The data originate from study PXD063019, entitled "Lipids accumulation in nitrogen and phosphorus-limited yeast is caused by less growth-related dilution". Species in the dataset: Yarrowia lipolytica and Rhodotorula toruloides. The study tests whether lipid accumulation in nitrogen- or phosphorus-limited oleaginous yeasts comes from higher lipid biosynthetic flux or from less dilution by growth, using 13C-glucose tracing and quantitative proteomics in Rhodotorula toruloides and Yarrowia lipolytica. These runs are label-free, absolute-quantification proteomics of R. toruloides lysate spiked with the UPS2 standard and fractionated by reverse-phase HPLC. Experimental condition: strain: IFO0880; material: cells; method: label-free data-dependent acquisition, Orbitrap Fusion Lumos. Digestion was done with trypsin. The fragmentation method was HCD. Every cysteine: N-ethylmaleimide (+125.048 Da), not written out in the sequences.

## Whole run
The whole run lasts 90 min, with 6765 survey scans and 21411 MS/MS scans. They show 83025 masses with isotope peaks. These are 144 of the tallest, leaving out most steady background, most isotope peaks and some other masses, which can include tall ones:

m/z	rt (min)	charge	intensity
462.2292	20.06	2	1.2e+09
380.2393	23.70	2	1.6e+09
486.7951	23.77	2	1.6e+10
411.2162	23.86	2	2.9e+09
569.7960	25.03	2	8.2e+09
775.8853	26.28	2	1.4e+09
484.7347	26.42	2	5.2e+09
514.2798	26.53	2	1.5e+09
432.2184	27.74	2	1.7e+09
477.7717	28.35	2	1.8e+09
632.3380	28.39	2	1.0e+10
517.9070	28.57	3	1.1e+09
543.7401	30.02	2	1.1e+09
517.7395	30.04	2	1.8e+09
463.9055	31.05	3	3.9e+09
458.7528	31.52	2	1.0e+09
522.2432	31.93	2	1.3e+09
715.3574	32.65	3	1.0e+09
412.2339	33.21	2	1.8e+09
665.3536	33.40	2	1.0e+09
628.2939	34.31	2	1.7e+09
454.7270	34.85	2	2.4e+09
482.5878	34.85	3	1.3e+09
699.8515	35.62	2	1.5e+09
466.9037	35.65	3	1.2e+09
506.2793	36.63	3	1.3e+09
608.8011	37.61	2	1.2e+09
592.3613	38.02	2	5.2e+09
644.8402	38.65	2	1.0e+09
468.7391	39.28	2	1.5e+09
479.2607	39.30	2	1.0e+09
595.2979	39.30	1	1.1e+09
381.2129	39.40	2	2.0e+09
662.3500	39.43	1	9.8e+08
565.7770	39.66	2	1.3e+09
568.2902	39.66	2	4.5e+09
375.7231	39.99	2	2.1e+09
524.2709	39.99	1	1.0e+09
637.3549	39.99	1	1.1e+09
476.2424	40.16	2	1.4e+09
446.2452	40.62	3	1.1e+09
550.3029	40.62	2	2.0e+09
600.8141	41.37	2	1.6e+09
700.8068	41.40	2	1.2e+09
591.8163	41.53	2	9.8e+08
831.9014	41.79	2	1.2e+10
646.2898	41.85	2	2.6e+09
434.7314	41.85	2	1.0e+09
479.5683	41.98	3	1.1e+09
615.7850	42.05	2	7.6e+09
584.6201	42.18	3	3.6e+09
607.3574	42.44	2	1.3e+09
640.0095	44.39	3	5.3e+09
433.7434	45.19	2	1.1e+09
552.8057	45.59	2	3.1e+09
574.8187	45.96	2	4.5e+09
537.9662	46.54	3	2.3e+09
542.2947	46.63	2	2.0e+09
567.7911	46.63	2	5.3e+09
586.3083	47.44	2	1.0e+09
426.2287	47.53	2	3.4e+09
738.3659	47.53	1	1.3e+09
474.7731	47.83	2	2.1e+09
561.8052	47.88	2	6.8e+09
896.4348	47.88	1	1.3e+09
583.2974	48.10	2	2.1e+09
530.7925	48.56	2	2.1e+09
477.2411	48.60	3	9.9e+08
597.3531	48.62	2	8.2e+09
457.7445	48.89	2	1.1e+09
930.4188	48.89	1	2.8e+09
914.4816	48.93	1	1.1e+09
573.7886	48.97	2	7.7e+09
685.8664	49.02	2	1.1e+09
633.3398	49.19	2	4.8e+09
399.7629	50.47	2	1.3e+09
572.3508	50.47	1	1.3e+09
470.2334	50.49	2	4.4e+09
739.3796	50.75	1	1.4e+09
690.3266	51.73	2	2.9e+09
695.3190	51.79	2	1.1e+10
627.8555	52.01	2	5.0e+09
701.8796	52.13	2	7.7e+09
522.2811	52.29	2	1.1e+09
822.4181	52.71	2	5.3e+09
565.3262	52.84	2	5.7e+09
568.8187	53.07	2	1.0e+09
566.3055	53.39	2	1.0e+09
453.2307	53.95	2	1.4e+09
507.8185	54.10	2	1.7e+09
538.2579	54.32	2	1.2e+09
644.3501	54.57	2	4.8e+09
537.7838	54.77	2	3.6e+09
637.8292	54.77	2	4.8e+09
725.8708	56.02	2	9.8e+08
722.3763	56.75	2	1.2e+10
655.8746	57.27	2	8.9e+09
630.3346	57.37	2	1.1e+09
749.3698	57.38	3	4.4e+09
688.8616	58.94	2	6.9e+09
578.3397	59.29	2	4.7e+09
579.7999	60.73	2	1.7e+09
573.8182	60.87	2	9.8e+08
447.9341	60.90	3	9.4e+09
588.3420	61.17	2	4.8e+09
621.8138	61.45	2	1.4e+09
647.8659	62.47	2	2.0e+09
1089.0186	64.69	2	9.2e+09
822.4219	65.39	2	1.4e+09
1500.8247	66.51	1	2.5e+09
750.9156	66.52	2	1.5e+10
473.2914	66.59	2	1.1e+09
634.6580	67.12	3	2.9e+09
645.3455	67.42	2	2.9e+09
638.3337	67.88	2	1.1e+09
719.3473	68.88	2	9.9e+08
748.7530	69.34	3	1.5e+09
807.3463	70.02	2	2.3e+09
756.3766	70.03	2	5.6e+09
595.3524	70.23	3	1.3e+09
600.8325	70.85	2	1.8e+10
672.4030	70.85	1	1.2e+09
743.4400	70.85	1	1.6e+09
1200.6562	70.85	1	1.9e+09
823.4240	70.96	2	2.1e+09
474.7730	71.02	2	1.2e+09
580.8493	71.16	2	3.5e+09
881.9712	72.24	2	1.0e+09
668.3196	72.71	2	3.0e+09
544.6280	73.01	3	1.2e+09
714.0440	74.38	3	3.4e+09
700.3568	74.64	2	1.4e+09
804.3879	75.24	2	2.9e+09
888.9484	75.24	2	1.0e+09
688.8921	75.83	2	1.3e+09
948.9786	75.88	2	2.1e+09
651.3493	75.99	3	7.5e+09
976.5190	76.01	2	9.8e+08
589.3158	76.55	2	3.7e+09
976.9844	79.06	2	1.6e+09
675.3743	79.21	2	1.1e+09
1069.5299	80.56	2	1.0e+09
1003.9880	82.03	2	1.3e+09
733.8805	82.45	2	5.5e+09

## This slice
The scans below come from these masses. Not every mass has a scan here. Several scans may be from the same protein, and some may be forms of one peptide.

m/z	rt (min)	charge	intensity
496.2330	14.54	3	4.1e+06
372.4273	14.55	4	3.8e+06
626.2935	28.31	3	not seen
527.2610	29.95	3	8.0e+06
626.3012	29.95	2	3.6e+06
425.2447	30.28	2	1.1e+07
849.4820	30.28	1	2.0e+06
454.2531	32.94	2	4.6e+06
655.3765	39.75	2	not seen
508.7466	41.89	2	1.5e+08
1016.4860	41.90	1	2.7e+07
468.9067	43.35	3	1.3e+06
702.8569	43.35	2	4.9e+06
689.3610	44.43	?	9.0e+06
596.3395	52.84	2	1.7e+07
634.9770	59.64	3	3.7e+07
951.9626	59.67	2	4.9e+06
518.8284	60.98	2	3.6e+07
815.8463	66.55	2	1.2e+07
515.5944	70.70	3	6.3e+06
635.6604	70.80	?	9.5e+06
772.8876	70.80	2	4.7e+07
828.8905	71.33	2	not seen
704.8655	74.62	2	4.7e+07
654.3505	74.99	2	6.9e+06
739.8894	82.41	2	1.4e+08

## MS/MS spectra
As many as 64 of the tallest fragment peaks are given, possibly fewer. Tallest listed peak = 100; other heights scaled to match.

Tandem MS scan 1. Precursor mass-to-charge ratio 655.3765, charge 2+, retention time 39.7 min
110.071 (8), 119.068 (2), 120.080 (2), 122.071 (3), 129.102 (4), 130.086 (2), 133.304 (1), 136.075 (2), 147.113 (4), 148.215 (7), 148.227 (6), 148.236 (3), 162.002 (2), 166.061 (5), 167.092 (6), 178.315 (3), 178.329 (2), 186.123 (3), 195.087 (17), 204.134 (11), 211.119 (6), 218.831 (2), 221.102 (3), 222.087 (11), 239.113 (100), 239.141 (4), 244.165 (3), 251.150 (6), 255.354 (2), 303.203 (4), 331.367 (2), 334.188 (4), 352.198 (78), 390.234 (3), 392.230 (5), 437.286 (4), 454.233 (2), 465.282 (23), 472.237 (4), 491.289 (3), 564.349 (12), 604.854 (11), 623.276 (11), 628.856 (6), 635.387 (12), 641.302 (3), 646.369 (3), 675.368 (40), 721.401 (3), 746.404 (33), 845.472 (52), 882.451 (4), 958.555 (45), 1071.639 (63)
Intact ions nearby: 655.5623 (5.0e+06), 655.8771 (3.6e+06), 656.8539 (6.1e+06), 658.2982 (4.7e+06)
Potential peptides:
1. THLIVAPSTSVGK | 0.99
From: Pyridoxal phosphate-dependent transferase (FGENESH: predicted gene_3.4, A0A0K3CAL6)
Peak annotations:
110.071 8 imm. H
119.068 2 n/a
120.080 2 n/a
122.071 3 n/a
129.102 4 y1-H2O+
130.086 2 y1-NH3+
133.304 1 n/a
136.075 2 n/a
147.113 4 y1+
148.215 7 n/a
148.227 6 n/a
148.236 3 n/a
162.002 2 n/a
166.061 5 n/a
167.092 6 n/a
178.315 3 n/a
178.329 2 n/a
186.123 3 y2-H2O+
195.087 17 n/a
204.134 11 y2+
211.119 6 a2+
218.831 2 n/a
221.102 3 b2-H2O+
222.087 11 n/a
239.113 100 b2+
239.141 4 n/a
244.165 3 n/a
251.150 6 internal HL
255.354 2 n/a
303.203 4 y3+
331.367 2 n/a
334.188 4 b3-H2O+
352.198 78 b3+
390.234 3 y4+
392.230 5 n/a
437.286 4 a4+
454.233 2 n/a
465.282 23 b4+
472.237 4 internal PSTSV
491.289 3 n/a
564.349 12 b5+
604.854 11 y12++
623.276 11 n/a
628.856 6 n/a
635.387 12 b6+
641.302 3 n/a
646.369 3 prec-H2O++
675.368 40 y7+
721.401 3 n/a
746.404 33 y8+
845.472 52 y9+
882.451 4 n/a
958.555 45 y10+
1071.639 63 y11+

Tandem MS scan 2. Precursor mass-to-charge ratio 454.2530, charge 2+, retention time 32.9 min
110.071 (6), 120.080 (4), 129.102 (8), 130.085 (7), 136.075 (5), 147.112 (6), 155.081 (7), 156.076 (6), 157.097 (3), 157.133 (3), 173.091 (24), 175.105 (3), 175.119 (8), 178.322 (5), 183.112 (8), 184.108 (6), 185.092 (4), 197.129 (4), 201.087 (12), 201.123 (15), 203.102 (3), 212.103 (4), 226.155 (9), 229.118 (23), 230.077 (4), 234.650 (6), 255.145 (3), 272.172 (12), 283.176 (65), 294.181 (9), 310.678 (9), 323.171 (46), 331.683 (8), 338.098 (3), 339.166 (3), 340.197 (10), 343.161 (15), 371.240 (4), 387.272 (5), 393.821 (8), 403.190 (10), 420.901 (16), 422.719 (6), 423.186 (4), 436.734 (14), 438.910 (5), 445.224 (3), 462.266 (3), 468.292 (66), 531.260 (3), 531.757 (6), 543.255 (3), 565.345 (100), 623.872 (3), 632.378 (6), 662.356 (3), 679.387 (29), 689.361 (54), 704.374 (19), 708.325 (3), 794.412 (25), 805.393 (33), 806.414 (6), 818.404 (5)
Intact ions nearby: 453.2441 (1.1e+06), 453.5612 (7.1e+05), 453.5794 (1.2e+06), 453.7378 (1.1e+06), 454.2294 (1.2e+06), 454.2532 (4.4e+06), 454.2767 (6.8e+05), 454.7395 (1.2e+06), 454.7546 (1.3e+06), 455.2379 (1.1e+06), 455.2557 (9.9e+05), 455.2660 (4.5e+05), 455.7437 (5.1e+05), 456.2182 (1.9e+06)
Potential peptides:
1. LDNPPVPR | 0.99
From: FGENESH: predicted gene_10.146 protein (FGENESH: predicted gene_10.146, A0A0K3CKI0)
Peak annotations:
110.071 6 n/a
120.080 4 n/a
129.102 8 n/a
130.085 7 n/a
136.075 5 n/a
147.112 6 n/a
155.081 7 n/a
156.076 6 n/a
157.097 3 n/a
157.133 3 n/a
173.091 24 n/a
175.105 3 n/a
175.119 8 y1+
178.322 5 n/a
183.112 8 n/a
184.108 6 internal NP-CO
185.092 4 n/a
197.129 4 internal PV
201.087 12 n/a
201.123 15 a2+
203.102 3 n/a
212.103 4 internal NP
226.155 9 n/a
229.118 23 b2+
230.077 4 internal DN
234.650 6 y4++
255.145 3 y2-NH3+
272.172 12 y2+
283.176 65 y5++
294.181 9 internal PPV
310.678 9 n/a
323.171 46 n/a
331.683 8 y6-NH3++
338.098 3 n/a
339.166 3 n/a
340.197 10 y6++
343.161 15 b3+
371.240 4 y3+
387.272 5 n/a
393.821 8 n/a
403.190 10 n/a
420.901 16 n/a
422.719 6 n/a
423.186 4 b4-NH3+
436.734 14 n/a
438.910 5 n/a
445.224 3 n/a
462.266 3 n/a
468.292 66 y4+
531.260 3 n/a
531.757 6 n/a
543.255 3 n/a
565.345 100 y5+
623.872 3 n/a
632.378 6 n/a
662.356 3 y6-NH3+
679.387 29 y6+
689.361 54 n/a
704.374 19 n/a
708.325 3 n/a
794.412 25 y7+
805.393 33 n/a
806.414 6 n/a
818.404 5 n/a

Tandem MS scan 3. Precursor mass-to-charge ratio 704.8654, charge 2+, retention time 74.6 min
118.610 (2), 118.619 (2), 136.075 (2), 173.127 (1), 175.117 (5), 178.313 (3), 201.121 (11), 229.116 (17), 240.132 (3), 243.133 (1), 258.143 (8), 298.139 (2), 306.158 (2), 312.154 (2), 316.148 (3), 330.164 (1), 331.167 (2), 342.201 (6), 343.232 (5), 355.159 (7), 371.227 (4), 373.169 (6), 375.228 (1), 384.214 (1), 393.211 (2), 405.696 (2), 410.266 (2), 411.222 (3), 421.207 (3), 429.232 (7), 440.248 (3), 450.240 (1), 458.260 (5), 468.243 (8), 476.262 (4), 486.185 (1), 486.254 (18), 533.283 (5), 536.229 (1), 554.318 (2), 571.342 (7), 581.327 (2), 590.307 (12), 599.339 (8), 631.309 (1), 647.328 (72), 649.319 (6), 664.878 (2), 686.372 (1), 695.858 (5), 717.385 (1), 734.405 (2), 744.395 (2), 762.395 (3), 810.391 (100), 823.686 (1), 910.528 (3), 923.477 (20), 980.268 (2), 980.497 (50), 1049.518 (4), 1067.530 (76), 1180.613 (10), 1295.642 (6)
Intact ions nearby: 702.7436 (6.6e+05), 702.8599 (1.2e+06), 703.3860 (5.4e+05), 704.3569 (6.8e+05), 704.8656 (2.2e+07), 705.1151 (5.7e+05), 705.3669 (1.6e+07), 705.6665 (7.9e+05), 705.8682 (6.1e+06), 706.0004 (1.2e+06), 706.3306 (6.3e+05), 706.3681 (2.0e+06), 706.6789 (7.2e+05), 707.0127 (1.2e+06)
Potential peptides:
1. LDISGLYGGGGLMR | 0.99
From: Protein-S-isoprenylcysteine O-methyltransferase (FGENESH: predicted gene_2.309, A0A0K3C6K4)
Peak annotations:
118.610 2 n/a
118.619 2 n/a
136.075 2 imm. Y
173.127 1 n/a
175.117 5 y1+
178.313 3 n/a
201.121 11 a2+
229.116 17 b2+
240.132 3 internal ISG-H2O
243.133 1 n/a
258.143 8 internal ISG
298.139 2 internal DIS-H2O
306.158 2 y2+
312.154 2 n/a
316.148 3 internal DIS
330.164 1 n/a
331.167 2 n/a
342.201 6 b3+
343.232 5 n/a
355.159 7 n/a
371.227 4 internal ISGL
373.169 6 internal DISG
375.228 1 n/a
384.214 1 n/a
393.211 2 n/a
405.696 2 y8++
410.266 2 n/a
411.222 3 b4-H2O+
421.207 3 internal SGLY
429.232 7 b4+
440.248 3 n/a
450.240 1 n/a
458.260 5 a5+
468.243 8 b5-H2O+
476.262 4 y4+
486.185 1 n/a
486.254 18 b5+
533.283 5 y5+
536.229 1 n/a
554.318 2 n/a
571.342 7 a6+
581.327 2 b6-H2O+
590.307 12 y6+
599.339 8 b6+
631.309 1 n/a
647.328 72 y7+
649.319 6 n/a
664.878 2 n/a
686.372 1 n/a
695.858 5 prec-H2O++
717.385 1 n/a
734.405 2 a7+
744.395 2 b7-H2O+
762.395 3 b7+
810.391 100 y8+
823.686 1 n/a
910.528 3 n/a
923.477 20 y9+
980.268 2 n/a
980.497 50 y10+
1049.518 4 y11-H2O+
1067.530 76 y11+
1180.613 10 y12+
1295.642 6 y13+

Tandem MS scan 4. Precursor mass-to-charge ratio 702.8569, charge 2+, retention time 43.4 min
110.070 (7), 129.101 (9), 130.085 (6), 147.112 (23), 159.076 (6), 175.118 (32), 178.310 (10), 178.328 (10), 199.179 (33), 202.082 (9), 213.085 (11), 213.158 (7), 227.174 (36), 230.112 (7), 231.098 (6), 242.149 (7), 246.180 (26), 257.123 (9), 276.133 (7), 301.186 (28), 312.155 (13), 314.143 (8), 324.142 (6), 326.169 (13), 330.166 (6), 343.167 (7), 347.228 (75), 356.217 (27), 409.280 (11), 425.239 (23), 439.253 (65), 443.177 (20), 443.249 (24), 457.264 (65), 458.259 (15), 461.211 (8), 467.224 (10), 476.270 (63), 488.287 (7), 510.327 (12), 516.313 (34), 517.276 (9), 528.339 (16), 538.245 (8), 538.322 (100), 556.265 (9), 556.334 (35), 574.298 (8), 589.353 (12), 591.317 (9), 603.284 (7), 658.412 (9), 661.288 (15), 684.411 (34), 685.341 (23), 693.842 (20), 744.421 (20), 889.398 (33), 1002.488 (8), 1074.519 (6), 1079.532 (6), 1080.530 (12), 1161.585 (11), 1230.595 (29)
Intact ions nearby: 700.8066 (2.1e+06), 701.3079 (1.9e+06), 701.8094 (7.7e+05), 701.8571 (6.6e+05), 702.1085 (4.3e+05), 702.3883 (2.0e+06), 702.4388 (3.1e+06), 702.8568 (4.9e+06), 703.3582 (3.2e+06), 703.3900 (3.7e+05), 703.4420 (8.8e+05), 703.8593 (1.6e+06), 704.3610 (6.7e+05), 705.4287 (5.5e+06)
Potential peptides:
1. SRSNTDLDLIDR | 0.90
From: Protein-S-isoprenylcysteine O-methyltransferase (FGENESH: predicted gene_2.309, A0A0K3C6K4)
Peak annotations:
110.070 7 n/a
129.101 9 n/a
130.085 6 n/a
147.112 23 n/a
159.076 6 n/a
175.118 32 y1+
178.310 10 n/a
178.328 10 n/a
199.179 33 n/a
202.082 9 n/a
213.085 11 n/a
213.158 7 n/a
227.174 36 n/a
230.112 7 n/a
231.098 6 n/a
242.149 7 n/a
246.180 26 n/a
257.123 9 n/a
276.133 7 n/a
301.186 28 n/a
312.155 13 n/a
314.143 8 b3-NH3+
324.142 6 n/a
326.169 13 n/a
330.166 6 n/a
343.167 7 n/a
347.228 75 n/a
356.217 27 n/a
409.280 11 n/a
425.239 23 n/a
439.253 65 n/a
443.177 20 n/a
443.249 24 n/a
457.264 65 n/a
458.259 15 n/a
461.211 8 n/a
467.224 10 n/a
476.270 63 n/a
488.287 7 n/a
510.327 12 n/a
516.313 34 y4+
517.276 9 n/a
528.339 16 n/a
538.245 8 n/a
538.322 100 n/a
556.265 9 n/a
556.334 35 n/a
574.298 8 n/a
589.353 12 n/a
591.317 9 n/a
603.284 7 n/a
658.412 9 n/a
661.288 15 b6+
684.411 34 n/a
685.341 23 n/a
693.842 20 prec-H2O++
744.421 20 y6+
889.398 33 b8+
1002.488 8 b9+
1074.519 6 n/a
1079.532 6 n/a
1080.530 12 n/a
1161.585 11 y10+
1230.595 29 b11+

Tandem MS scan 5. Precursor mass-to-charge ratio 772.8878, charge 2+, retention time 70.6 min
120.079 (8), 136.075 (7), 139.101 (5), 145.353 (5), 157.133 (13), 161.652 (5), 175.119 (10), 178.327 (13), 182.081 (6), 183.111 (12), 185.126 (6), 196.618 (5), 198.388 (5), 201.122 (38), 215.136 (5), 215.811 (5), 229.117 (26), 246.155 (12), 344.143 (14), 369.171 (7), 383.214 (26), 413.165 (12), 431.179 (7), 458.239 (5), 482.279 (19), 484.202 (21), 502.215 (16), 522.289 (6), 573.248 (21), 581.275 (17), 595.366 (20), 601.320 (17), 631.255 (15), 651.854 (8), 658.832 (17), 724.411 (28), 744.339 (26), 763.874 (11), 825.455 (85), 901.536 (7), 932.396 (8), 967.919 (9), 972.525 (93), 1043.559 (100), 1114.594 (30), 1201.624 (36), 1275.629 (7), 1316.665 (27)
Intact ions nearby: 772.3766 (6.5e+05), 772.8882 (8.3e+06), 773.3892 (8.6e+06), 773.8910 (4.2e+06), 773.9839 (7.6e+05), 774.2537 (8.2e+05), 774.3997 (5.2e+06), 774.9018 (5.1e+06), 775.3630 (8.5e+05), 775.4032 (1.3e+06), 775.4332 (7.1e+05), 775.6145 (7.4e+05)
Potential peptides:
1. DLDSAAFTELVHAR | 0.99
From: 40S ribosomal protein s15 (Rt10032_c03g1631, A0A511KDW7)
Peak annotations:
120.079 8 imm. F
136.075 7 n/a
139.101 5 n/a
145.353 5 n/a
157.133 13 n/a
161.652 5 n/a
175.119 10 y1+
178.327 13 n/a
182.081 6 n/a
183.111 12 n/a
185.126 6 n/a
196.618 5 n/a
198.388 5 n/a
201.122 38 a2+
215.136 5 n/a
215.811 5 n/a
229.117 26 b2+
246.155 12 y2+
344.143 14 b3+
369.171 7 n/a
383.214 26 y3+
413.165 12 b4-H2O+
431.179 7 b4+
458.239 5 n/a
482.279 19 y4+
484.202 21 b5-H2O+
502.215 16 b5+
522.289 6 y9++
573.248 21 b6+
581.275 17 n/a
595.366 20 y5+
601.320 17 y11++
631.255 15 n/a
651.854 8 n/a
658.832 17 y12++
724.411 28 y6+
744.339 26 n/a
763.874 11 prec-H2O++
825.455 85 y7+
901.536 7 n/a
932.396 8 b9-H2O+
967.919 9 n/a
972.525 93 y8+
1043.559 100 y9+
1114.594 30 y10+
1201.624 36 y11+
1275.629 7 n/a
1316.665 27 y12+

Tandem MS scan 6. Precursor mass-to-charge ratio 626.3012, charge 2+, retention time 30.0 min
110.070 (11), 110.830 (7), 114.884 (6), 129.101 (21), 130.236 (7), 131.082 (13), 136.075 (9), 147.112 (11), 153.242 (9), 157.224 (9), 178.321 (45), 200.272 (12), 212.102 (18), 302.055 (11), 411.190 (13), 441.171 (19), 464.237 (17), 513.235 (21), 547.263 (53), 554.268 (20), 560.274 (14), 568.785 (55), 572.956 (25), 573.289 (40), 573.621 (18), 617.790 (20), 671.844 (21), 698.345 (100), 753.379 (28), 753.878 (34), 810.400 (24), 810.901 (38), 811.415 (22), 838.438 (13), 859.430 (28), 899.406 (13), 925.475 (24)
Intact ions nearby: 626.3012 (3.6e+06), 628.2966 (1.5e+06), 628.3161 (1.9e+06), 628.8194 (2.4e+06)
Potential peptides:
1. DPNNLPHTSEK | 0.99
From: Carbohydrate-binding module family 13 protein (FGENESH: predicted gene_9.54, A0A0K3CJL6)
Peak annotations:
110.070 11 imm. H
110.830 7 n/a
114.884 6 n/a
129.101 21 y1-H2O+
130.236 7 n/a
131.082 13 n/a
136.075 9 n/a
147.112 11 y1+
153.242 9 n/a
157.224 9 n/a
178.321 45 n/a
200.272 12 n/a
212.102 18 n/a
302.055 11 n/a
411.190 13 n/a
441.171 19 b4+
464.237 17 y4+
513.235 21 n/a
547.263 53 n/a
554.268 20 n/a
560.274 14 y10-NH3++
568.785 55 y10++
572.956 25 n/a
573.289 40 n/a
573.621 18 n/a
617.790 20 prec-NH3++
671.844 21 n/a
698.345 100 y6+
753.379 28 n/a
753.878 34 n/a
810.400 24 n/a
810.901 38 n/a
811.415 22 y7+
838.438 13 n/a
859.430 28 n/a
899.406 13 n/a
925.475 24 y8+

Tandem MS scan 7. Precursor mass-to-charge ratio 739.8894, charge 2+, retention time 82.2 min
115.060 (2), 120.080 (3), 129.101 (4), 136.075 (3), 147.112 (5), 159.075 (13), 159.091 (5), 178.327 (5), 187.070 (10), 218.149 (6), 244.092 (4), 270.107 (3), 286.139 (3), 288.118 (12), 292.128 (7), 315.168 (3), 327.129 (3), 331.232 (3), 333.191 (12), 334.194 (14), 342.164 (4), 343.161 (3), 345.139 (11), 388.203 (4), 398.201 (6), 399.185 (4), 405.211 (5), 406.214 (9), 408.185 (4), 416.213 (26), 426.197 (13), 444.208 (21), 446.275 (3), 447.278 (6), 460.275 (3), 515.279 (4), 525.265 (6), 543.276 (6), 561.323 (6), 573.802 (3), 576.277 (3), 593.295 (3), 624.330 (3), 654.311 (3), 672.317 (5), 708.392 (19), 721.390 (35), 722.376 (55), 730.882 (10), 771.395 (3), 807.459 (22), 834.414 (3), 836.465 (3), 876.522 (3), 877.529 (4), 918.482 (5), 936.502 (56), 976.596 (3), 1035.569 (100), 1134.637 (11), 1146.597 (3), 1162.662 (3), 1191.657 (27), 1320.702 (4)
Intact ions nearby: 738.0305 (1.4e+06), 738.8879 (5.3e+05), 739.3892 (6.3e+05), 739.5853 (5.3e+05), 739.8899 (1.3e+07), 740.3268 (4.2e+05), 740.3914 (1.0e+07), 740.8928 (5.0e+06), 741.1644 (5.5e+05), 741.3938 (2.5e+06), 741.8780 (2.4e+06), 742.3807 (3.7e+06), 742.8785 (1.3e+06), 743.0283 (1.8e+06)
Potential peptides:
1. TGEGVVEVFTEIAK | 0.99
From: Protein-S-isoprenylcysteine O-methyltransferase (FGENESH: predicted gene_2.309, A0A0K3C6K4)
Peak annotations:
115.060 2 n/a
120.080 3 imm. F
129.101 4 y1-H2O+
136.075 3 n/a
147.112 5 y1+
159.075 13 b2+
159.091 5 n/a
178.327 5 n/a
187.070 10 internal GE
218.149 6 y2+
244.092 4 internal GEG
270.107 3 b3-H2O+
286.139 3 internal EGV
288.118 12 b3+
292.128 7 n/a
315.168 3 n/a
327.129 3 b4-H2O+
331.232 3 y3+
333.191 12 n/a
334.194 14 n/a
342.164 4 n/a
343.161 3 internal GEGV
345.139 11 b4+
388.203 4 n/a
398.201 6 n/a
399.185 4 n/a
405.211 5 n/a
406.214 9 n/a
408.185 4 n/a
416.213 26 a5+
426.197 13 b5-H2O+
444.208 21 b5+
446.275 3 n/a
447.278 6 n/a
460.275 3 y4+
515.279 4 a6+
525.265 6 b6-H2O+
543.276 6 b6+
561.323 6 y5+
573.802 3 n/a
576.277 3 n/a
593.295 3 n/a
624.330 3 n/a
654.311 3 b7-H2O+
672.317 5 b7+
708.392 19 y6+
721.390 35 n/a
722.376 55 n/a
730.882 10 prec-H2O++
771.395 3 n/a
807.459 22 y7+
834.414 3 n/a
836.465 3 n/a
876.522 3 n/a
877.529 4 n/a
918.482 5 n/a
936.502 56 y8+
976.596 3 n/a
1035.569 100 y9+
1134.637 11 y10+
1146.597 3 n/a
1162.662 3 n/a
1191.657 27 y11+
1320.702 4 y12+

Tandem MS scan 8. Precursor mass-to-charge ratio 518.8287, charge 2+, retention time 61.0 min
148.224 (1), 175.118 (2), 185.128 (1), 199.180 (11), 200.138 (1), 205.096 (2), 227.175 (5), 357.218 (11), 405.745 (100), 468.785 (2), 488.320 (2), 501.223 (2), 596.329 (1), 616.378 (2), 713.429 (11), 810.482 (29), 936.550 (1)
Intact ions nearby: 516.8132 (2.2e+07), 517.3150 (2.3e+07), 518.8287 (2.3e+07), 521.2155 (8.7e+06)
Potential peptides:
1. ILPPQSLLR | 0.95
From: Uncharacterized protein (FGENESH: predicted gene_17.148, A0A0K3CP77)
Peak annotations:
148.224 1 n/a
175.118 2 y1+
185.128 1 n/a
199.180 11 a2+
200.138 1 n/a
205.096 2 n/a
227.175 5 b2+
357.218 11 y6++
405.745 100 y7++
468.785 2 n/a
488.320 2 y4+
501.223 2 n/a
596.329 1 n/a
616.378 2 y5+
713.429 11 y6+
810.482 29 y7+
936.550 1 n/a

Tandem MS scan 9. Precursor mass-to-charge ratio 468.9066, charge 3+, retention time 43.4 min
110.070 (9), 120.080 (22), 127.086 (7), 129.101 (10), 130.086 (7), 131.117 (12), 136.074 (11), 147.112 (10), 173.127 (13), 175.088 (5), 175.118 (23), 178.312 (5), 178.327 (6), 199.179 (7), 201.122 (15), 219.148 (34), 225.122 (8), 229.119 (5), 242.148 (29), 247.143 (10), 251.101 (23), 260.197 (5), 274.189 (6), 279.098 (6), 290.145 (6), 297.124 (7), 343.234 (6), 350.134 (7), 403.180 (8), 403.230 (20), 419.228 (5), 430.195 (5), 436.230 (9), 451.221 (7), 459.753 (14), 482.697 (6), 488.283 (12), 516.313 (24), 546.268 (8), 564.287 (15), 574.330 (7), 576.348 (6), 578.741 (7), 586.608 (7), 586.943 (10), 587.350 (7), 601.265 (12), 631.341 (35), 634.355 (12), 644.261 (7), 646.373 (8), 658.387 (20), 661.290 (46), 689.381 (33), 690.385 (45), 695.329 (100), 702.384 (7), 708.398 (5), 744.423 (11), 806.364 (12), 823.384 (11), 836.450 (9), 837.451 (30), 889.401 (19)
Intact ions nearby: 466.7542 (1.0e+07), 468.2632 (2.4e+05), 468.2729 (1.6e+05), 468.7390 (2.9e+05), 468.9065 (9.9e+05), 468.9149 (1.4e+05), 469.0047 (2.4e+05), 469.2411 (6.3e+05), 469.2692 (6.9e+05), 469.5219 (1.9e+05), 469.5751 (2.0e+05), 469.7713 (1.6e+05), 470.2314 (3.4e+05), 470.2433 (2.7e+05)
Same neutral mass as scan 4, in a different charge state and at about the same time. Recurring here: scan 4's b6+, b8+, y1+, y4+ and y6+.
Potential peptides:
1. SRSNTDLDLIDR | 0.99
From: Protein-S-isoprenylcysteine O-methyltransferase (FGENESH: predicted gene_2.309, A0A0K3C6K4)
Peak annotations:
110.070 9 n/a
120.080 22 n/a
127.086 7 n/a
129.101 10 n/a
130.086 7 n/a
131.117 12 n/a
136.074 11 n/a
147.112 10 n/a
173.127 13 n/a
175.088 5 n/a
175.118 23 y1+
178.312 5 n/a
178.327 6 n/a
199.179 7 n/a
201.122 15 n/a
219.148 34 n/a
225.122 8 n/a
229.119 5 n/a
242.148 29 n/a
247.143 10 n/a
251.101 23 n/a
260.197 5 n/a
274.189 6 n/a
279.098 6 n/a
290.145 6 y2+
297.124 7 n/a
343.234 6 n/a
350.134 7 n/a
403.180 8 n/a
403.230 20 y3+
419.228 5 n/a
430.195 5 n/a
436.230 9 n/a
451.221 7 n/a
459.753 14 n/a
482.697 6 n/a
488.283 12 n/a
516.313 24 y4+
546.268 8 b5+
564.287 15 n/a
574.330 7 n/a
576.348 6 n/a
578.741 7 n/a
586.608 7 n/a
586.943 10 n/a
587.350 7 n/a
601.265 12 n/a
631.341 35 y5+
634.355 12 n/a
644.261 7 b6-NH3+
646.373 8 n/a
658.387 20 n/a
661.290 46 b6+
689.381 33 n/a
690.385 45 n/a
695.329 100 n/a
702.384 7 n/a
708.398 5 n/a
744.423 11 y6+
806.364 12 n/a
823.384 11 n/a
836.450 9 n/a
837.451 30 n/a
889.401 19 b8+
Another precursor seems to contribute: DYAVVDVR, 2+, precursor 468.74. Ions: y2+ = 274.189; b2+ = 279.098; b3+ = 350.134; y4+ = 488.283; y5+ = 587.350; y6+ = 658.387

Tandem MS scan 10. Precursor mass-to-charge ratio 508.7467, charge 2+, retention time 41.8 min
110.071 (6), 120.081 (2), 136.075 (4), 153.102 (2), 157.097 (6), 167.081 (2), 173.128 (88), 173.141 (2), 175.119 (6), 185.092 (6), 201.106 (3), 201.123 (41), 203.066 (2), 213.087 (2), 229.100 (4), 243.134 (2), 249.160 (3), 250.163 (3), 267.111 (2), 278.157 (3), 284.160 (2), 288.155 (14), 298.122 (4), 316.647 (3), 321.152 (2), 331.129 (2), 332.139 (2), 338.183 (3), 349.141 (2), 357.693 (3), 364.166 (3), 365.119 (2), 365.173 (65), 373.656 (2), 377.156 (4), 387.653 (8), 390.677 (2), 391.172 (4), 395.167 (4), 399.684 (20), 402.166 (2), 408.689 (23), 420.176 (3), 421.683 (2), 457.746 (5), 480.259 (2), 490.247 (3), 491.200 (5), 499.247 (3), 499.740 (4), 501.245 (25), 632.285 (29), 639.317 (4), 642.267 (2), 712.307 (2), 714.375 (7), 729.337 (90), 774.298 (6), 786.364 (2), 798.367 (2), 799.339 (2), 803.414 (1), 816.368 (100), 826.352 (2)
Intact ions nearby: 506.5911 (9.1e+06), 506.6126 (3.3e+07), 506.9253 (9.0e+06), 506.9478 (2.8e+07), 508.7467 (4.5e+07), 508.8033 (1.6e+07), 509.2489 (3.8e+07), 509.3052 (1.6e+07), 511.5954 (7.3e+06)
Potential peptides:
1. SLSPMYYR | 0.95
From: Protein-S-isoprenylcysteine O-methyltransferase (FGENESH: predicted gene_2.309, A0A0K3C6K4)
Peak annotations:
110.071 6 n/a
120.081 2 n/a
136.075 4 imm. Y
153.102 2 n/a
157.097 6 internal SP-CO
167.081 2 internal SP-H2O
173.128 88 a2+
173.141 2 n/a
175.119 6 y1+
185.092 6 internal SP
201.106 3 internal PM-CO
201.123 41 b2+
203.066 2 n/a
213.087 2 n/a
229.100 4 internal PM
243.134 2 n/a
249.160 3 n/a
250.163 3 n/a
267.111 2 n/a
278.157 3 n/a
284.160 2 n/a
288.155 14 b3+
298.122 4 n/a
316.647 3 y4++
321.152 2 y2-NH3+
331.129 2 n/a
332.139 2 n/a
338.183 3 y2+
349.141 2 n/a
357.693 3 n/a
364.166 3 n/a
365.119 2 n/a
365.173 65 y5++
373.656 2 n/a
377.156 4 n/a
387.653 8 n/a
390.677 2 n/a
391.172 4 n/a
395.167 4 n/a
399.684 20 y6-H2O++
402.166 2 n/a
408.689 23 y6++
420.176 3 n/a
421.683 2 n/a
457.746 5 n/a
480.259 2 n/a
490.247 3 n/a
491.200 5 n/a
499.247 3 n/a
499.740 4 prec-H2O++
501.245 25 y3+
632.285 29 y4+
639.317 4 n/a
642.267 2 n/a
712.307 2 y5-NH3+
714.375 7 n/a
729.337 90 y5+
774.298 6 n/a
786.364 2 n/a
798.367 2 y6-H2O+
799.339 2 y6-NH3+
803.414 1 n/a
816.368 100 y6+
826.352 2 n/a

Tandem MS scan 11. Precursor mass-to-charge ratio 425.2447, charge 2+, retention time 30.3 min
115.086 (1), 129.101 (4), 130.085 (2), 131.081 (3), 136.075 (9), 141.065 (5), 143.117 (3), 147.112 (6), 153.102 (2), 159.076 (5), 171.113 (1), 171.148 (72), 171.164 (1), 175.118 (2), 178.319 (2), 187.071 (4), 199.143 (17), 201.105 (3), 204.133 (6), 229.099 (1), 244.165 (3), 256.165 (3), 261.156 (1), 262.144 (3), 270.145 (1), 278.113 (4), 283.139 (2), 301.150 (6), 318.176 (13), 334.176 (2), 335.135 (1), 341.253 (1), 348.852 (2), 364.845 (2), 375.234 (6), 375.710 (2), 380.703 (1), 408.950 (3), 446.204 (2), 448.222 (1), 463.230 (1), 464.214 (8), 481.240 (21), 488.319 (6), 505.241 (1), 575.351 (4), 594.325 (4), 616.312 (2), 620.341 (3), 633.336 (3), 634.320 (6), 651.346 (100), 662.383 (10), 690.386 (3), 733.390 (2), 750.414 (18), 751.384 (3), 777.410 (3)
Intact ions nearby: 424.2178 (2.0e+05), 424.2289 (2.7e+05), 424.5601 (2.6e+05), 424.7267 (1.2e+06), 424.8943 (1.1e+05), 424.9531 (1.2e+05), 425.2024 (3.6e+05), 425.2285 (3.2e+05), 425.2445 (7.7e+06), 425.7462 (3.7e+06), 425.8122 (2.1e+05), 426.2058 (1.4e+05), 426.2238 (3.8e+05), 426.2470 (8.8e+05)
Potential peptides:
1. VVGIYNGK | 0.99
From: 40S ribosomal protein s15 (Rt10032_c03g1631, A0A511KDW7)
Peak annotations:
115.086 1 n/a
129.101 4 y1-H2O+
130.085 2 y1-NH3+
131.081 3 n/a
136.075 9 imm. Y
141.065 5 n/a
143.117 3 internal GI-CO
147.112 6 y1+
153.102 2 n/a
159.076 5 n/a
171.113 1 internal GI
171.148 72 a2+
171.164 1 n/a
175.118 2 n/a
178.319 2 n/a
187.071 4 n/a
199.143 17 b2+
201.105 3 n/a
204.133 6 y2+
229.099 1 n/a
244.165 3 n/a
256.165 3 b3+
261.156 1 n/a
262.144 3 n/a
270.145 1 n/a
278.113 4 internal YN
283.139 2 n/a
301.150 6 y3-NH3+
318.176 13 y3+
334.176 2 internal GIY
335.135 1 internal YNG
341.253 1 n/a
348.852 2 n/a
364.845 2 n/a
375.234 6 n/a
375.710 2 y7++
380.703 1 n/a
408.950 3 n/a
446.204 2 n/a
448.222 1 internal GIYN
463.230 1 y4-H2O+
464.214 8 y4-NH3+
481.240 21 y4+
488.319 6 n/a
505.241 1 n/a
575.351 4 n/a
594.325 4 y5+
616.312 2 n/a
620.341 3 n/a
633.336 3 n/a
634.320 6 y6-NH3+
651.346 100 y6+
662.383 10 n/a
690.386 3 n/a
733.390 2 y7-NH3+
750.414 18 y7+
751.384 3 n/a
777.410 3 n/a

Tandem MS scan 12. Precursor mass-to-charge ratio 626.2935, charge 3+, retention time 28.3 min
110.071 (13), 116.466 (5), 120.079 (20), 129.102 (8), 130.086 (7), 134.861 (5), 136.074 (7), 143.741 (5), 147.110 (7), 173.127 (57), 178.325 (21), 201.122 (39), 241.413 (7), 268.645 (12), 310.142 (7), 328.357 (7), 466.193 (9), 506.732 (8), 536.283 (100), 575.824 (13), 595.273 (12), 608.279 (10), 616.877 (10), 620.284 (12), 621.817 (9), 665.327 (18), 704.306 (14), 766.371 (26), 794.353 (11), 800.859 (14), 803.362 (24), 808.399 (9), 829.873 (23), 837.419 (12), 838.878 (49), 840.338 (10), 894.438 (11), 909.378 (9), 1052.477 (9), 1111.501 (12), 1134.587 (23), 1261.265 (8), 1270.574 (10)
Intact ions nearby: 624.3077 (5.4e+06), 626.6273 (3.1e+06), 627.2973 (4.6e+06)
Potential peptides:
1. SLAPTHDSSSGATEPYTR | 0.99
From: Uncharacterized protein (FGENESH: predicted gene_17.148, A0A0K3CP77)
Peak annotations:
110.071 13 imm. H
116.466 5 n/a
120.079 20 n/a
129.102 8 n/a
130.086 7 n/a
134.861 5 n/a
136.074 7 imm. Y
143.741 5 n/a
147.110 7 n/a
173.127 57 a2+
178.325 21 n/a
201.122 39 b2+
241.413 7 n/a
268.645 12 y4++
310.142 7 n/a
328.357 7 n/a
466.193 9 n/a
506.732 8 n/a
536.283 100 y4+
575.824 13 n/a
595.273 12 n/a
608.279 10 n/a
616.877 10 n/a
620.284 12 prec-H2O+++
621.817 9 n/a
665.327 18 y5+
704.306 14 y13++
766.371 26 y6+
794.353 11 y15-H2O++
800.859 14 n/a
803.362 24 y15++
808.399 9 n/a
829.873 23 y16-H2O++
837.419 12 y7+
838.878 49 y16++
840.338 10 n/a
894.438 11 y8+
909.378 9 n/a
1052.477 9 n/a
1111.501 12 b12+
1134.587 23 n/a
1261.265 8 n/a
1270.574 10 n/a

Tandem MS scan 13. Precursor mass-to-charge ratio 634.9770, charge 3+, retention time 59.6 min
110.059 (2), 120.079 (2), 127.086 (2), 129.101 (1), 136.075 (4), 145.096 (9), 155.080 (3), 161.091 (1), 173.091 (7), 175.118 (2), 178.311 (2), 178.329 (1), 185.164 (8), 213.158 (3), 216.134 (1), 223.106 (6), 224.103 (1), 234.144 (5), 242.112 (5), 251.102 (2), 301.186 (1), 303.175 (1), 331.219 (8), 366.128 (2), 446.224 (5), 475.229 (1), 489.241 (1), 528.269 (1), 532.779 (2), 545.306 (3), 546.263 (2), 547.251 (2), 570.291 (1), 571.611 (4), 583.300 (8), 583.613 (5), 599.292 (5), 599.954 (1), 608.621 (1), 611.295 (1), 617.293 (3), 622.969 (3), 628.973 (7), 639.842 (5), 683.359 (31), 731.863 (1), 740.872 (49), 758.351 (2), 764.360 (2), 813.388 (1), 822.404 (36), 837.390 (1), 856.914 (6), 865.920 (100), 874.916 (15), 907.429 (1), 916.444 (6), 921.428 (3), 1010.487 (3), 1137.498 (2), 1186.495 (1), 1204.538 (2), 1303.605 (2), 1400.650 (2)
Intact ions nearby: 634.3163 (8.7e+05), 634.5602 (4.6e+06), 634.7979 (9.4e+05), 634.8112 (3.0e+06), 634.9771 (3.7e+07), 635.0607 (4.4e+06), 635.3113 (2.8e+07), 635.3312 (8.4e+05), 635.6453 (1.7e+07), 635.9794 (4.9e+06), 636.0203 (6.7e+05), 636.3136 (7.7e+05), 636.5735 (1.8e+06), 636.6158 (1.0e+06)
Potential peptides:
1. ATSYDSLTQLYDVDRR | 0.99
From: Pyridoxal phosphate-dependent transferase (FGENESH: predicted gene_3.4, A0A0K3CAL6)
Peak annotations:
110.059 2 n/a
120.079 2 n/a
127.086 2 n/a
129.101 1 n/a
136.075 4 imm. Y
145.096 9 a2+
155.080 3 b2-H2O+
161.091 1 n/a
173.091 7 b2+
175.118 2 y1+
178.311 2 n/a
178.329 1 n/a
185.164 8 n/a
213.158 3 n/a
216.134 1 n/a
223.106 6 internal SY-CO
224.103 1 n/a
234.144 5 n/a
242.112 5 b3-H2O+
251.102 2 internal SY
301.186 1 n/a
303.175 1 n/a
331.219 8 y2+
366.128 2 internal SYD
446.224 5 n/a
475.229 1 n/a
489.241 1 n/a
528.269 1 n/a
532.779 2 y8++
545.306 3 n/a
546.263 2 n/a
547.251 2 n/a
570.291 1 n/a
571.611 4 n/a
583.300 8 y9++
583.613 5 n/a
599.292 5 n/a
599.954 1 n/a
608.621 1 n/a
611.295 1 y15+++
617.293 3 n/a
622.969 3 n/a
628.973 7 prec-H2O+++
639.842 5 y10++
683.359 31 y11++
731.863 1 y12-H2O++
740.872 49 y12++
758.351 2 n/a
764.360 2 n/a
813.388 1 n/a
822.404 36 y13++
837.390 1 n/a
856.914 6 y14-H2O++
865.920 100 y14++
874.916 15 n/a
907.429 1 y15-H2O++
916.444 6 y15++
921.428 3 n/a
1010.487 3 n/a
1137.498 2 n/a
1186.495 1 n/a
1204.538 2 n/a
1303.605 2 n/a
1400.650 2 n/a

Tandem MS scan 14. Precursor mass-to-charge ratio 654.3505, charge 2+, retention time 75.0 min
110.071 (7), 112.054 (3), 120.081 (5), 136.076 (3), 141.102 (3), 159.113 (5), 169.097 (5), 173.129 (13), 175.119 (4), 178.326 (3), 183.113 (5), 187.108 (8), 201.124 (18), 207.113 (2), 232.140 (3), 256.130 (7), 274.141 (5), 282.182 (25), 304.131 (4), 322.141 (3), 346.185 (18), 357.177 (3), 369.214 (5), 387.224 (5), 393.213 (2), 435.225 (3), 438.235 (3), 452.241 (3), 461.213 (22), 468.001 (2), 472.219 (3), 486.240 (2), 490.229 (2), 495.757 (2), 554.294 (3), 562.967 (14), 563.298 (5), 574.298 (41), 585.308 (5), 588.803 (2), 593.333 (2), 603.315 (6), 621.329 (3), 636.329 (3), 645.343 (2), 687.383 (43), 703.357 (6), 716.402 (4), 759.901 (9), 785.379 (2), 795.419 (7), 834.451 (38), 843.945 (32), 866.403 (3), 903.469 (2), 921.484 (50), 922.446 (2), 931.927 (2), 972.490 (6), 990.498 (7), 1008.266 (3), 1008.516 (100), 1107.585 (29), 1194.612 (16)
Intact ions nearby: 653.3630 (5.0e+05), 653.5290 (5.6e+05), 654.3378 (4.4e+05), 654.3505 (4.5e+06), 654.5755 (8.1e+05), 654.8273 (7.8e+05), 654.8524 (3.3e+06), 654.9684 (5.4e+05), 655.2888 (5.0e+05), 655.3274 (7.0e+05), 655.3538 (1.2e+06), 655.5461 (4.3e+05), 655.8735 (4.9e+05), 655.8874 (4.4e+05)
Potential peptides:
1. LSVSSFLLDNGR | 0.99
From: Protein-S-isoprenylcysteine O-methyltransferase (FGENESH: predicted gene_2.309, A0A0K3C6K4)
Peak annotations:
110.071 7 n/a
112.054 3 n/a
120.081 5 imm. F
136.076 3 n/a
141.102 3 n/a
159.113 5 internal SV-CO
169.097 5 internal SV-H2O
173.129 13 a2+
175.119 4 y1+
178.326 3 n/a
183.113 5 b2-H2O+
187.108 8 internal SV
201.124 18 b2+
207.113 2 n/a
232.140 3 y2+
256.130 7 internal SVS-H2O
274.141 5 internal SVS
282.182 25 b3-H2O+
304.131 4 internal SSF-H2O
322.141 3 internal SSF
346.185 18 y3+
357.177 3 n/a
369.214 5 b4-H2O+
387.224 5 b4+
393.213 2 n/a
435.225 3 internal SSFL
438.235 3 n/a
452.241 3 y8-H2O++
461.213 22 y4+
468.001 2 n/a
472.219 3 n/a
486.240 2 n/a
490.229 2 n/a
495.757 2 y9-H2O++
554.294 3 y10++
562.967 14 n/a
563.298 5 n/a
574.298 41 y5+
585.308 5 n/a
588.803 2 y11-H2O++
593.333 2 a6+
603.315 6 b6-H2O+
621.329 3 b6+
636.329 3 n/a
645.343 2 prec-H2O++
687.383 43 y6+
703.357 6 n/a
716.402 4 b7-H2O+
759.901 9 n/a
785.379 2 n/a
795.419 7 n/a
834.451 38 y7+
843.945 32 n/a
866.403 3 n/a
903.469 2 y8-H2O+
921.484 50 y8+
922.446 2 n/a
931.927 2 n/a
972.490 6 n/a
990.498 7 y9-H2O+
1008.266 3 n/a
1008.516 100 y9+
1107.585 29 y10+
1194.612 16 y11+

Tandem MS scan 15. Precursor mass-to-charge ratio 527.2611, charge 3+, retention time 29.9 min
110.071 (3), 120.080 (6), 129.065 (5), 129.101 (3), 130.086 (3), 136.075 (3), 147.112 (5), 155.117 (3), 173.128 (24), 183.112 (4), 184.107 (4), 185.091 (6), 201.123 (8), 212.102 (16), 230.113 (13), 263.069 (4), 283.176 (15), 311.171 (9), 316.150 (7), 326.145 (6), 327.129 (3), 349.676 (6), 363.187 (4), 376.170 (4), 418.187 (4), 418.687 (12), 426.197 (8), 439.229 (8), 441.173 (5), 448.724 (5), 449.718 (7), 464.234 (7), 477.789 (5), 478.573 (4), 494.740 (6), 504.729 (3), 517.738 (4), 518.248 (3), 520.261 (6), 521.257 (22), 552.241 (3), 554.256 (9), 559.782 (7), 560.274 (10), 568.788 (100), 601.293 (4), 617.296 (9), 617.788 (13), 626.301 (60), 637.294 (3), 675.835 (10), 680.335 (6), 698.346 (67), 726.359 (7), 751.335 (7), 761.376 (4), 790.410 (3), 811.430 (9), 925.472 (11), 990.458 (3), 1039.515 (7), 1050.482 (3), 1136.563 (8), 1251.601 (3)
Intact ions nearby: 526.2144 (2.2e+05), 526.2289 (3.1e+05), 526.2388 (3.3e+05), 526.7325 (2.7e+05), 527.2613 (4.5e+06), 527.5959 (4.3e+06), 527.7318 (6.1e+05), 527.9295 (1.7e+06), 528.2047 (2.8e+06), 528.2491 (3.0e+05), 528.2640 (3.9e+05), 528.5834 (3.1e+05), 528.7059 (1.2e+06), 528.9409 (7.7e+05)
Compared with scan 6, this peptide measures about 328.17 Da heavier. The two peak together, so the shorter may have broken off the longer in the ion source. Recurring here: that scan's y1+, y4+, y6+, y7+, y8+ and y10++.
Potential peptides:
1. GATVDPNNLPHTSEK | 0.99
From: Carbohydrate-binding module family 13 protein (FGENESH: predicted gene_9.54, A0A0K3CJL6)
Peak annotations:
110.071 3 imm. H
120.080 6 n/a
129.065 5 b2+
129.101 3 y1-H2O+
130.086 3 y1-NH3+
136.075 3 n/a
147.112 5 y1+
155.117 3 n/a
173.128 24 internal TV-CO
183.112 4 internal TV-H2O
184.107 4 n/a
185.091 6 n/a
201.123 8 internal TV
212.102 16 b3-H2O+
230.113 13 b3+
263.069 4 n/a
283.176 15 n/a
311.171 9 b4-H2O+
316.150 7 internal TVD
326.145 6 internal PNN
327.129 3 internal DPN
349.676 6 y6++
363.187 4 y3+
376.170 4 n/a
418.187 4 n/a
418.687 12 n/a
426.197 8 b5-H2O+
439.229 8 internal PNNL
441.173 5 internal DPNN
448.724 5 n/a
449.718 7 n/a
464.234 7 y4+
477.789 5 n/a
478.573 4 n/a
494.740 6 n/a
504.729 3 n/a
517.738 4 n/a
518.248 3 n/a
520.261 6 y9++
521.257 22 prec-H2O+++
552.241 3 internal PHTSE
554.256 9 n/a
559.782 7 y10-H2O++
560.274 10 y10-NH3++
568.788 100 y10++
601.293 4 y5+
617.296 9 y11-H2O++
617.788 13 y11-NH3++
626.301 60 y11++
637.294 3 b7-H2O+
675.835 10 y12++
680.335 6 y6-H2O+
698.346 67 y6+
726.359 7 y13++
751.335 7 b8-H2O+
761.376 4 n/a
790.410 3 n/a
811.430 9 y7+
925.472 11 y8+
990.458 3 n/a
1039.515 7 y9+
1050.482 3 n/a
1136.563 8 y10+
1251.601 3 y11+

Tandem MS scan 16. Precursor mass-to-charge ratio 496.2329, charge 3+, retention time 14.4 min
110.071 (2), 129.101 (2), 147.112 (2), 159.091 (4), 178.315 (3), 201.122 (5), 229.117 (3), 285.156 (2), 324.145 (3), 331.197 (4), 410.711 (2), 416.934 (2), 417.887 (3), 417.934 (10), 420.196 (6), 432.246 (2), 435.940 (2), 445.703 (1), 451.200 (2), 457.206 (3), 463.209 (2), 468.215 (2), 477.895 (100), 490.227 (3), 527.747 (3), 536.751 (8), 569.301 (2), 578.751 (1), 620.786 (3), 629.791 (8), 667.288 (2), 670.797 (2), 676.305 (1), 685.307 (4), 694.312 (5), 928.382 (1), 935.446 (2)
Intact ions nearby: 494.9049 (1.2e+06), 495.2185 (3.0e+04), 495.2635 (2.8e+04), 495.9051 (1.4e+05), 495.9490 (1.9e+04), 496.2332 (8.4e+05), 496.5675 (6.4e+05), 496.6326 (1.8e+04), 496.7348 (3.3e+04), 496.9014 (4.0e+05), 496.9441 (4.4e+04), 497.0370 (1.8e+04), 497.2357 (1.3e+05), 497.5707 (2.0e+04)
Potential peptides:
1. VEWHDGGHHTPSK | 0.99
From: RHTO0S04e01508g1_1 (RHTO0S_04e01508g, A0A061APM9)
Peak annotations:
110.071 2 imm. H
129.101 2 y1-H2O+
147.112 2 y1+
159.091 4 imm. W
178.315 3 n/a
201.122 5 a2+
229.117 3 b2+
285.156 2 y5++
324.145 3 n/a
331.197 4 y3+
410.711 2 y8++
416.934 2 n/a
417.887 3 n/a
417.934 10 n/a
420.196 6 y11+++
432.246 2 y4+
435.940 2 n/a
445.703 1 n/a
451.200 2 n/a
457.206 3 n/a
463.209 2 y12+++
468.215 2 y9++
477.895 100 n/a
490.227 3 prec-H2O+++
527.747 3 y10-H2O++
536.751 8 y10++
569.301 2 y5+
578.751 1 b10++
620.786 3 y11-H2O++
629.791 8 y11++
667.288 2 b5+
670.797 2 b12++
676.305 1 n/a
685.307 4 y12-H2O++
694.312 5 y12++
928.382 1 n/a
935.446 2 y9+

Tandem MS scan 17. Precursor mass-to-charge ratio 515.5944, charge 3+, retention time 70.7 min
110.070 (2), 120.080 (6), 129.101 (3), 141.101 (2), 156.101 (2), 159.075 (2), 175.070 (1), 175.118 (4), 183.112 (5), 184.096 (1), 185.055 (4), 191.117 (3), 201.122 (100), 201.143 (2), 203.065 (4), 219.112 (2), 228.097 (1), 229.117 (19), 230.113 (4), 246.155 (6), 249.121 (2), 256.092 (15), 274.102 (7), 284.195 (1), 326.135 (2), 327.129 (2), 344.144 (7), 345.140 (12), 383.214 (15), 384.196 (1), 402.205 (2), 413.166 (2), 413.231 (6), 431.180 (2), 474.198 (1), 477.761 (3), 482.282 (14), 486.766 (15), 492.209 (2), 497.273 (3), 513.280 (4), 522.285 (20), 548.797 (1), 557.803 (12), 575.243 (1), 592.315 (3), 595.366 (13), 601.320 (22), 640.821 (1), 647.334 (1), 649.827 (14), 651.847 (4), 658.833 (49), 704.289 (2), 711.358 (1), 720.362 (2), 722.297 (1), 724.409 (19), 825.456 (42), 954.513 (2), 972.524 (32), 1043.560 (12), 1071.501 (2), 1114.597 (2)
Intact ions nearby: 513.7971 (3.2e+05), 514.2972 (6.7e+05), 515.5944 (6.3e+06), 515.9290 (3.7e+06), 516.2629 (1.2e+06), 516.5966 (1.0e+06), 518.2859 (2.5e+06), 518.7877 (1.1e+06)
Same neutral mass as scan 5, at another charge and at about the same time. Recurring here: scan 5's y6+, y7+, y8+, y9+, y9++, y10+, y11++ and y12++.
Potential peptides:
1. DLDSAAFTELVHAR | 0.99
From: 40S ribosomal protein s15 (Rt10032_c03g1631, A0A511KDW7)
Peak annotations:
110.070 2 imm. H
120.080 6 imm. F
129.101 3 n/a
141.101 2 n/a
156.101 2 n/a
159.075 2 internal SA
175.070 1 internal DS-CO
175.118 4 y1+
183.112 5 n/a
184.096 1 n/a
185.055 4 internal DS-H2O
191.117 3 internal AF-CO
201.122 100 a2+
201.143 2 n/a
203.065 4 internal DS
219.112 2 internal AF
228.097 1 n/a
229.117 19 b2+
230.113 4 internal SAA
246.155 6 y2+
249.121 2 internal FT
256.092 15 internal DSA-H2O
274.102 7 internal DSA
284.195 1 n/a
326.135 2 b3-H2O+
327.129 2 n/a
344.144 7 b3+
345.140 12 internal DSAA
383.214 15 y3+
384.196 1 n/a
402.205 2 n/a
413.166 2 b4-H2O+
413.231 6 y7++
431.180 2 b4+
474.198 1 n/a
477.761 3 y8-H2O++
482.282 14 y4+
486.766 15 y8++
492.209 2 n/a
497.273 3 n/a
513.280 4 y9-H2O++
522.285 20 y9++
548.797 1 y10-H2O++
557.803 12 y10++
575.243 1 n/a
592.315 3 y11-H2O++
595.366 13 y5+
601.320 22 y11++
640.821 1 n/a
647.334 1 n/a
649.827 14 y12-H2O++
651.847 4 n/a
658.833 49 y12++
704.289 2 n/a
711.358 1 n/a
720.362 2 n/a
722.297 1 n/a
724.409 19 y6+
825.456 42 y7+
954.513 2 y8-H2O+
972.524 32 y8+
1043.560 12 y9+
1071.501 2 n/a
1114.597 2 y10+

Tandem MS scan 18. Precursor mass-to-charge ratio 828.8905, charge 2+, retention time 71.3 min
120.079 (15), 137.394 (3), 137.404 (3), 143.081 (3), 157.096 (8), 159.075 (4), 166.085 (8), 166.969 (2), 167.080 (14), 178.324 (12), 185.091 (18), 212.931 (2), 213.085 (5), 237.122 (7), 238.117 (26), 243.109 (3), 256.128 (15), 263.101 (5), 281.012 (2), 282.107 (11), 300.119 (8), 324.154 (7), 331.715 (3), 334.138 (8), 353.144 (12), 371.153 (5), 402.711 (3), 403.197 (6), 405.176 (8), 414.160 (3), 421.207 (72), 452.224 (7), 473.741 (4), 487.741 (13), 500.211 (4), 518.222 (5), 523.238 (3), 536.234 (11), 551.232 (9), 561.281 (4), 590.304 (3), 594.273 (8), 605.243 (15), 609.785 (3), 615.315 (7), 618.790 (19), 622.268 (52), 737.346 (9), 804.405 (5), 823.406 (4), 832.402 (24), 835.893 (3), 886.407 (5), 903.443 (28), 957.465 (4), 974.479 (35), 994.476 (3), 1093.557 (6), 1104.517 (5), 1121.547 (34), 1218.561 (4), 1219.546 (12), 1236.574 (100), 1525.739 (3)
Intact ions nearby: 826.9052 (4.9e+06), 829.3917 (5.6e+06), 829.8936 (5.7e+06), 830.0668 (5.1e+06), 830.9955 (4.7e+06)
Potential peptides:
1. NQGNHAPIAAFDPSAF | 0.98
From: Protein-S-isoprenylcysteine O-methyltransferase (FGENESH: predicted gene_2.309, A0A0K3C6K4)
Peak annotations:
120.079 15 imm. F
137.394 3 n/a
137.404 3 n/a
143.081 3 internal AA
157.096 8 internal PS-CO
159.075 4 internal SA
166.085 8 y1+
166.969 2 n/a
167.080 14 internal PS-H2O
178.324 12 n/a
185.091 18 internal PS
212.931 2 n/a
213.085 5 internal DP
237.122 7 y2+
238.117 26 internal PSA-H2O
243.109 3 b2+
256.128 15 internal PSA
263.101 5 internal FD
281.012 2 n/a
282.107 11 internal DPS-H2O
300.119 8 internal DPS
324.154 7 y3+
331.715 3 n/a
334.138 8 internal AFD
353.144 12 n/a
371.153 5 internal DPSA
402.711 3 n/a
403.197 6 y4-H2O+
405.176 8 internal AAFD
414.160 3 n/a
421.207 72 y4+
452.224 7 b9++
473.741 4 n/a
487.741 13 b10++
500.211 4 n/a
518.222 5 y5-H2O+
523.238 3 a5+
536.234 11 y5+
551.232 9 b5+
561.281 4 b11++
590.304 3 n/a
594.273 8 a6+
605.243 15 b6-NH3+
609.785 3 b12-H2O++
615.315 7 internal PIAAFD
618.790 19 b12++
622.268 52 b6+
737.346 9 b15-H2O++
804.405 5 a8+
823.406 4 n/a
832.402 24 b8+
835.893 3 n/a
886.407 5 b9-NH3+
903.443 28 b9+
957.465 4 n/a
974.479 35 b10+
994.476 3 n/a
1093.557 6 a11+
1104.517 5 b11-NH3+
1121.547 34 b11+
1218.561 4 b12-H2O+
1219.546 12 b12-NH3+
1236.574 100 b12+
1525.739 3 n/a

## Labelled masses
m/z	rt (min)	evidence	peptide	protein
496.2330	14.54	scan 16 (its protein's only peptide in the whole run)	VEWHDGGHHTPSK	RHTO0S04e01508g1_1 (A0A061APM9) (rests on one peptide)
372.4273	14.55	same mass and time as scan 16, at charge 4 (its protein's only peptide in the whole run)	VEWHDGGHHTPSK	RHTO0S04e01508g1_1 (A0A061APM9) (rests on one peptide)
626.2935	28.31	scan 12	SLAPTHDSSSGATEPYTR	Uncharacterized protein (A0A0K3CP77)
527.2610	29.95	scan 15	GATVDPNNLPHTSEK	Carbohydrate-binding module family 13 protein (A0A0K3CJL6)
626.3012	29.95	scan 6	DPNNLPHTSEK	Carbohydrate-binding module family 13 protein (A0A0K3CJL6)
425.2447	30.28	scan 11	VVGIYNGK	40S ribosomal protein s15 (A0A511KDW7)
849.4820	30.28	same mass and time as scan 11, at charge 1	VVGIYNGK	40S ribosomal protein s15 (A0A511KDW7)
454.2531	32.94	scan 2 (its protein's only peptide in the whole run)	LDNPPVPR	FGENESH: predicted gene_10.146 protein (A0A0K3CKI0) (rests on one peptide)
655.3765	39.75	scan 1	THLIVAPSTSVGK	Pyridoxal phosphate-dependent transferase (A0A0K3CAL6)
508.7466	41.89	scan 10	SLSPMYYR	Protein-S-isoprenylcysteine O-methyltransferase (A0A0K3C6K4)
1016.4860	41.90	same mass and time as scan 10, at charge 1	SLSPMYYR	Protein-S-isoprenylcysteine O-methyltransferase (A0A0K3C6K4)
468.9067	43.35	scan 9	SRSNTDLDLIDR	Protein-S-isoprenylcysteine O-methyltransferase (A0A0K3C6K4)
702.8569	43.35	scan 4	SRSNTDLDLIDR	Protein-S-isoprenylcysteine O-methyltransferase (A0A0K3C6K4)
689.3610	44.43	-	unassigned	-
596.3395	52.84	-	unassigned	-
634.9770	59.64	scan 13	ATSYDSLTQLYDVDRR	Pyridoxal phosphate-dependent transferase (A0A0K3CAL6)
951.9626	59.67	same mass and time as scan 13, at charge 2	ATSYDSLTQLYDVDRR	Pyridoxal phosphate-dependent transferase (A0A0K3CAL6)
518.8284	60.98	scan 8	ILPPQSLLR	Uncharacterized protein (A0A0K3CP77)
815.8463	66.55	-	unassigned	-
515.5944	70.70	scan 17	DLDSAAFTELVHAR	40S ribosomal protein s15 (A0A511KDW7)
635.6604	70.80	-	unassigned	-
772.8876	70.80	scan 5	DLDSAAFTELVHAR	40S ribosomal protein s15 (A0A511KDW7)
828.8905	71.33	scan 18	NQGNHAPIAAFDPSAF	Protein-S-isoprenylcysteine O-methyltransferase (A0A0K3C6K4)
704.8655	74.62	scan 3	LDISGLYGGGGLMR	Protein-S-isoprenylcysteine O-methyltransferase (A0A0K3C6K4)
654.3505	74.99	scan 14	LSVSSFLLDNGR	Protein-S-isoprenylcysteine O-methyltransferase (A0A0K3C6K4)
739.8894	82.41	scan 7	TGEGVVEVFTEIAK	Protein-S-isoprenylcysteine O-methyltransferase (A0A0K3C6K4)

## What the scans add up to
- Scans 1 and 13: 2 peptides of Pyridoxal phosphate-dependent transferase (FGENESH: predicted gene_3.4, A0A0K3CAL6). These scans cover residues 8-20 and 509-524 of its 852 residues.
- Scans 3, 4, 7, 9, 10, 14 and 18: 6 peptides of Protein-S-isoprenylcysteine O-methyltransferase (FGENESH: predicted gene_2.309, A0A0K3C6K4). These scans cover residues 81-88, 214-227, 371-396, 409-424 and 825-836 of its 1433 residues.
- Scans 5, 11 and 17: 2 peptides of 40S ribosomal protein s15 (Rt10032_c03g1631, A0A511KDW7). These scans cover residues 31-44 and 97-104 of its 149 residues.
- Scans 6 and 15: 2 peptides of Carbohydrate-binding module family 13 protein (FGENESH: predicted gene_9.54, A0A0K3CJL6). These scans cover residues 20-34 of its 313 residues.
- Scans 8 and 12: 2 peptides of Uncharacterized protein (FGENESH: predicted gene_17.148, A0A0K3CP77). These scans cover residues 307-324 and 478-486 of its 528 residues.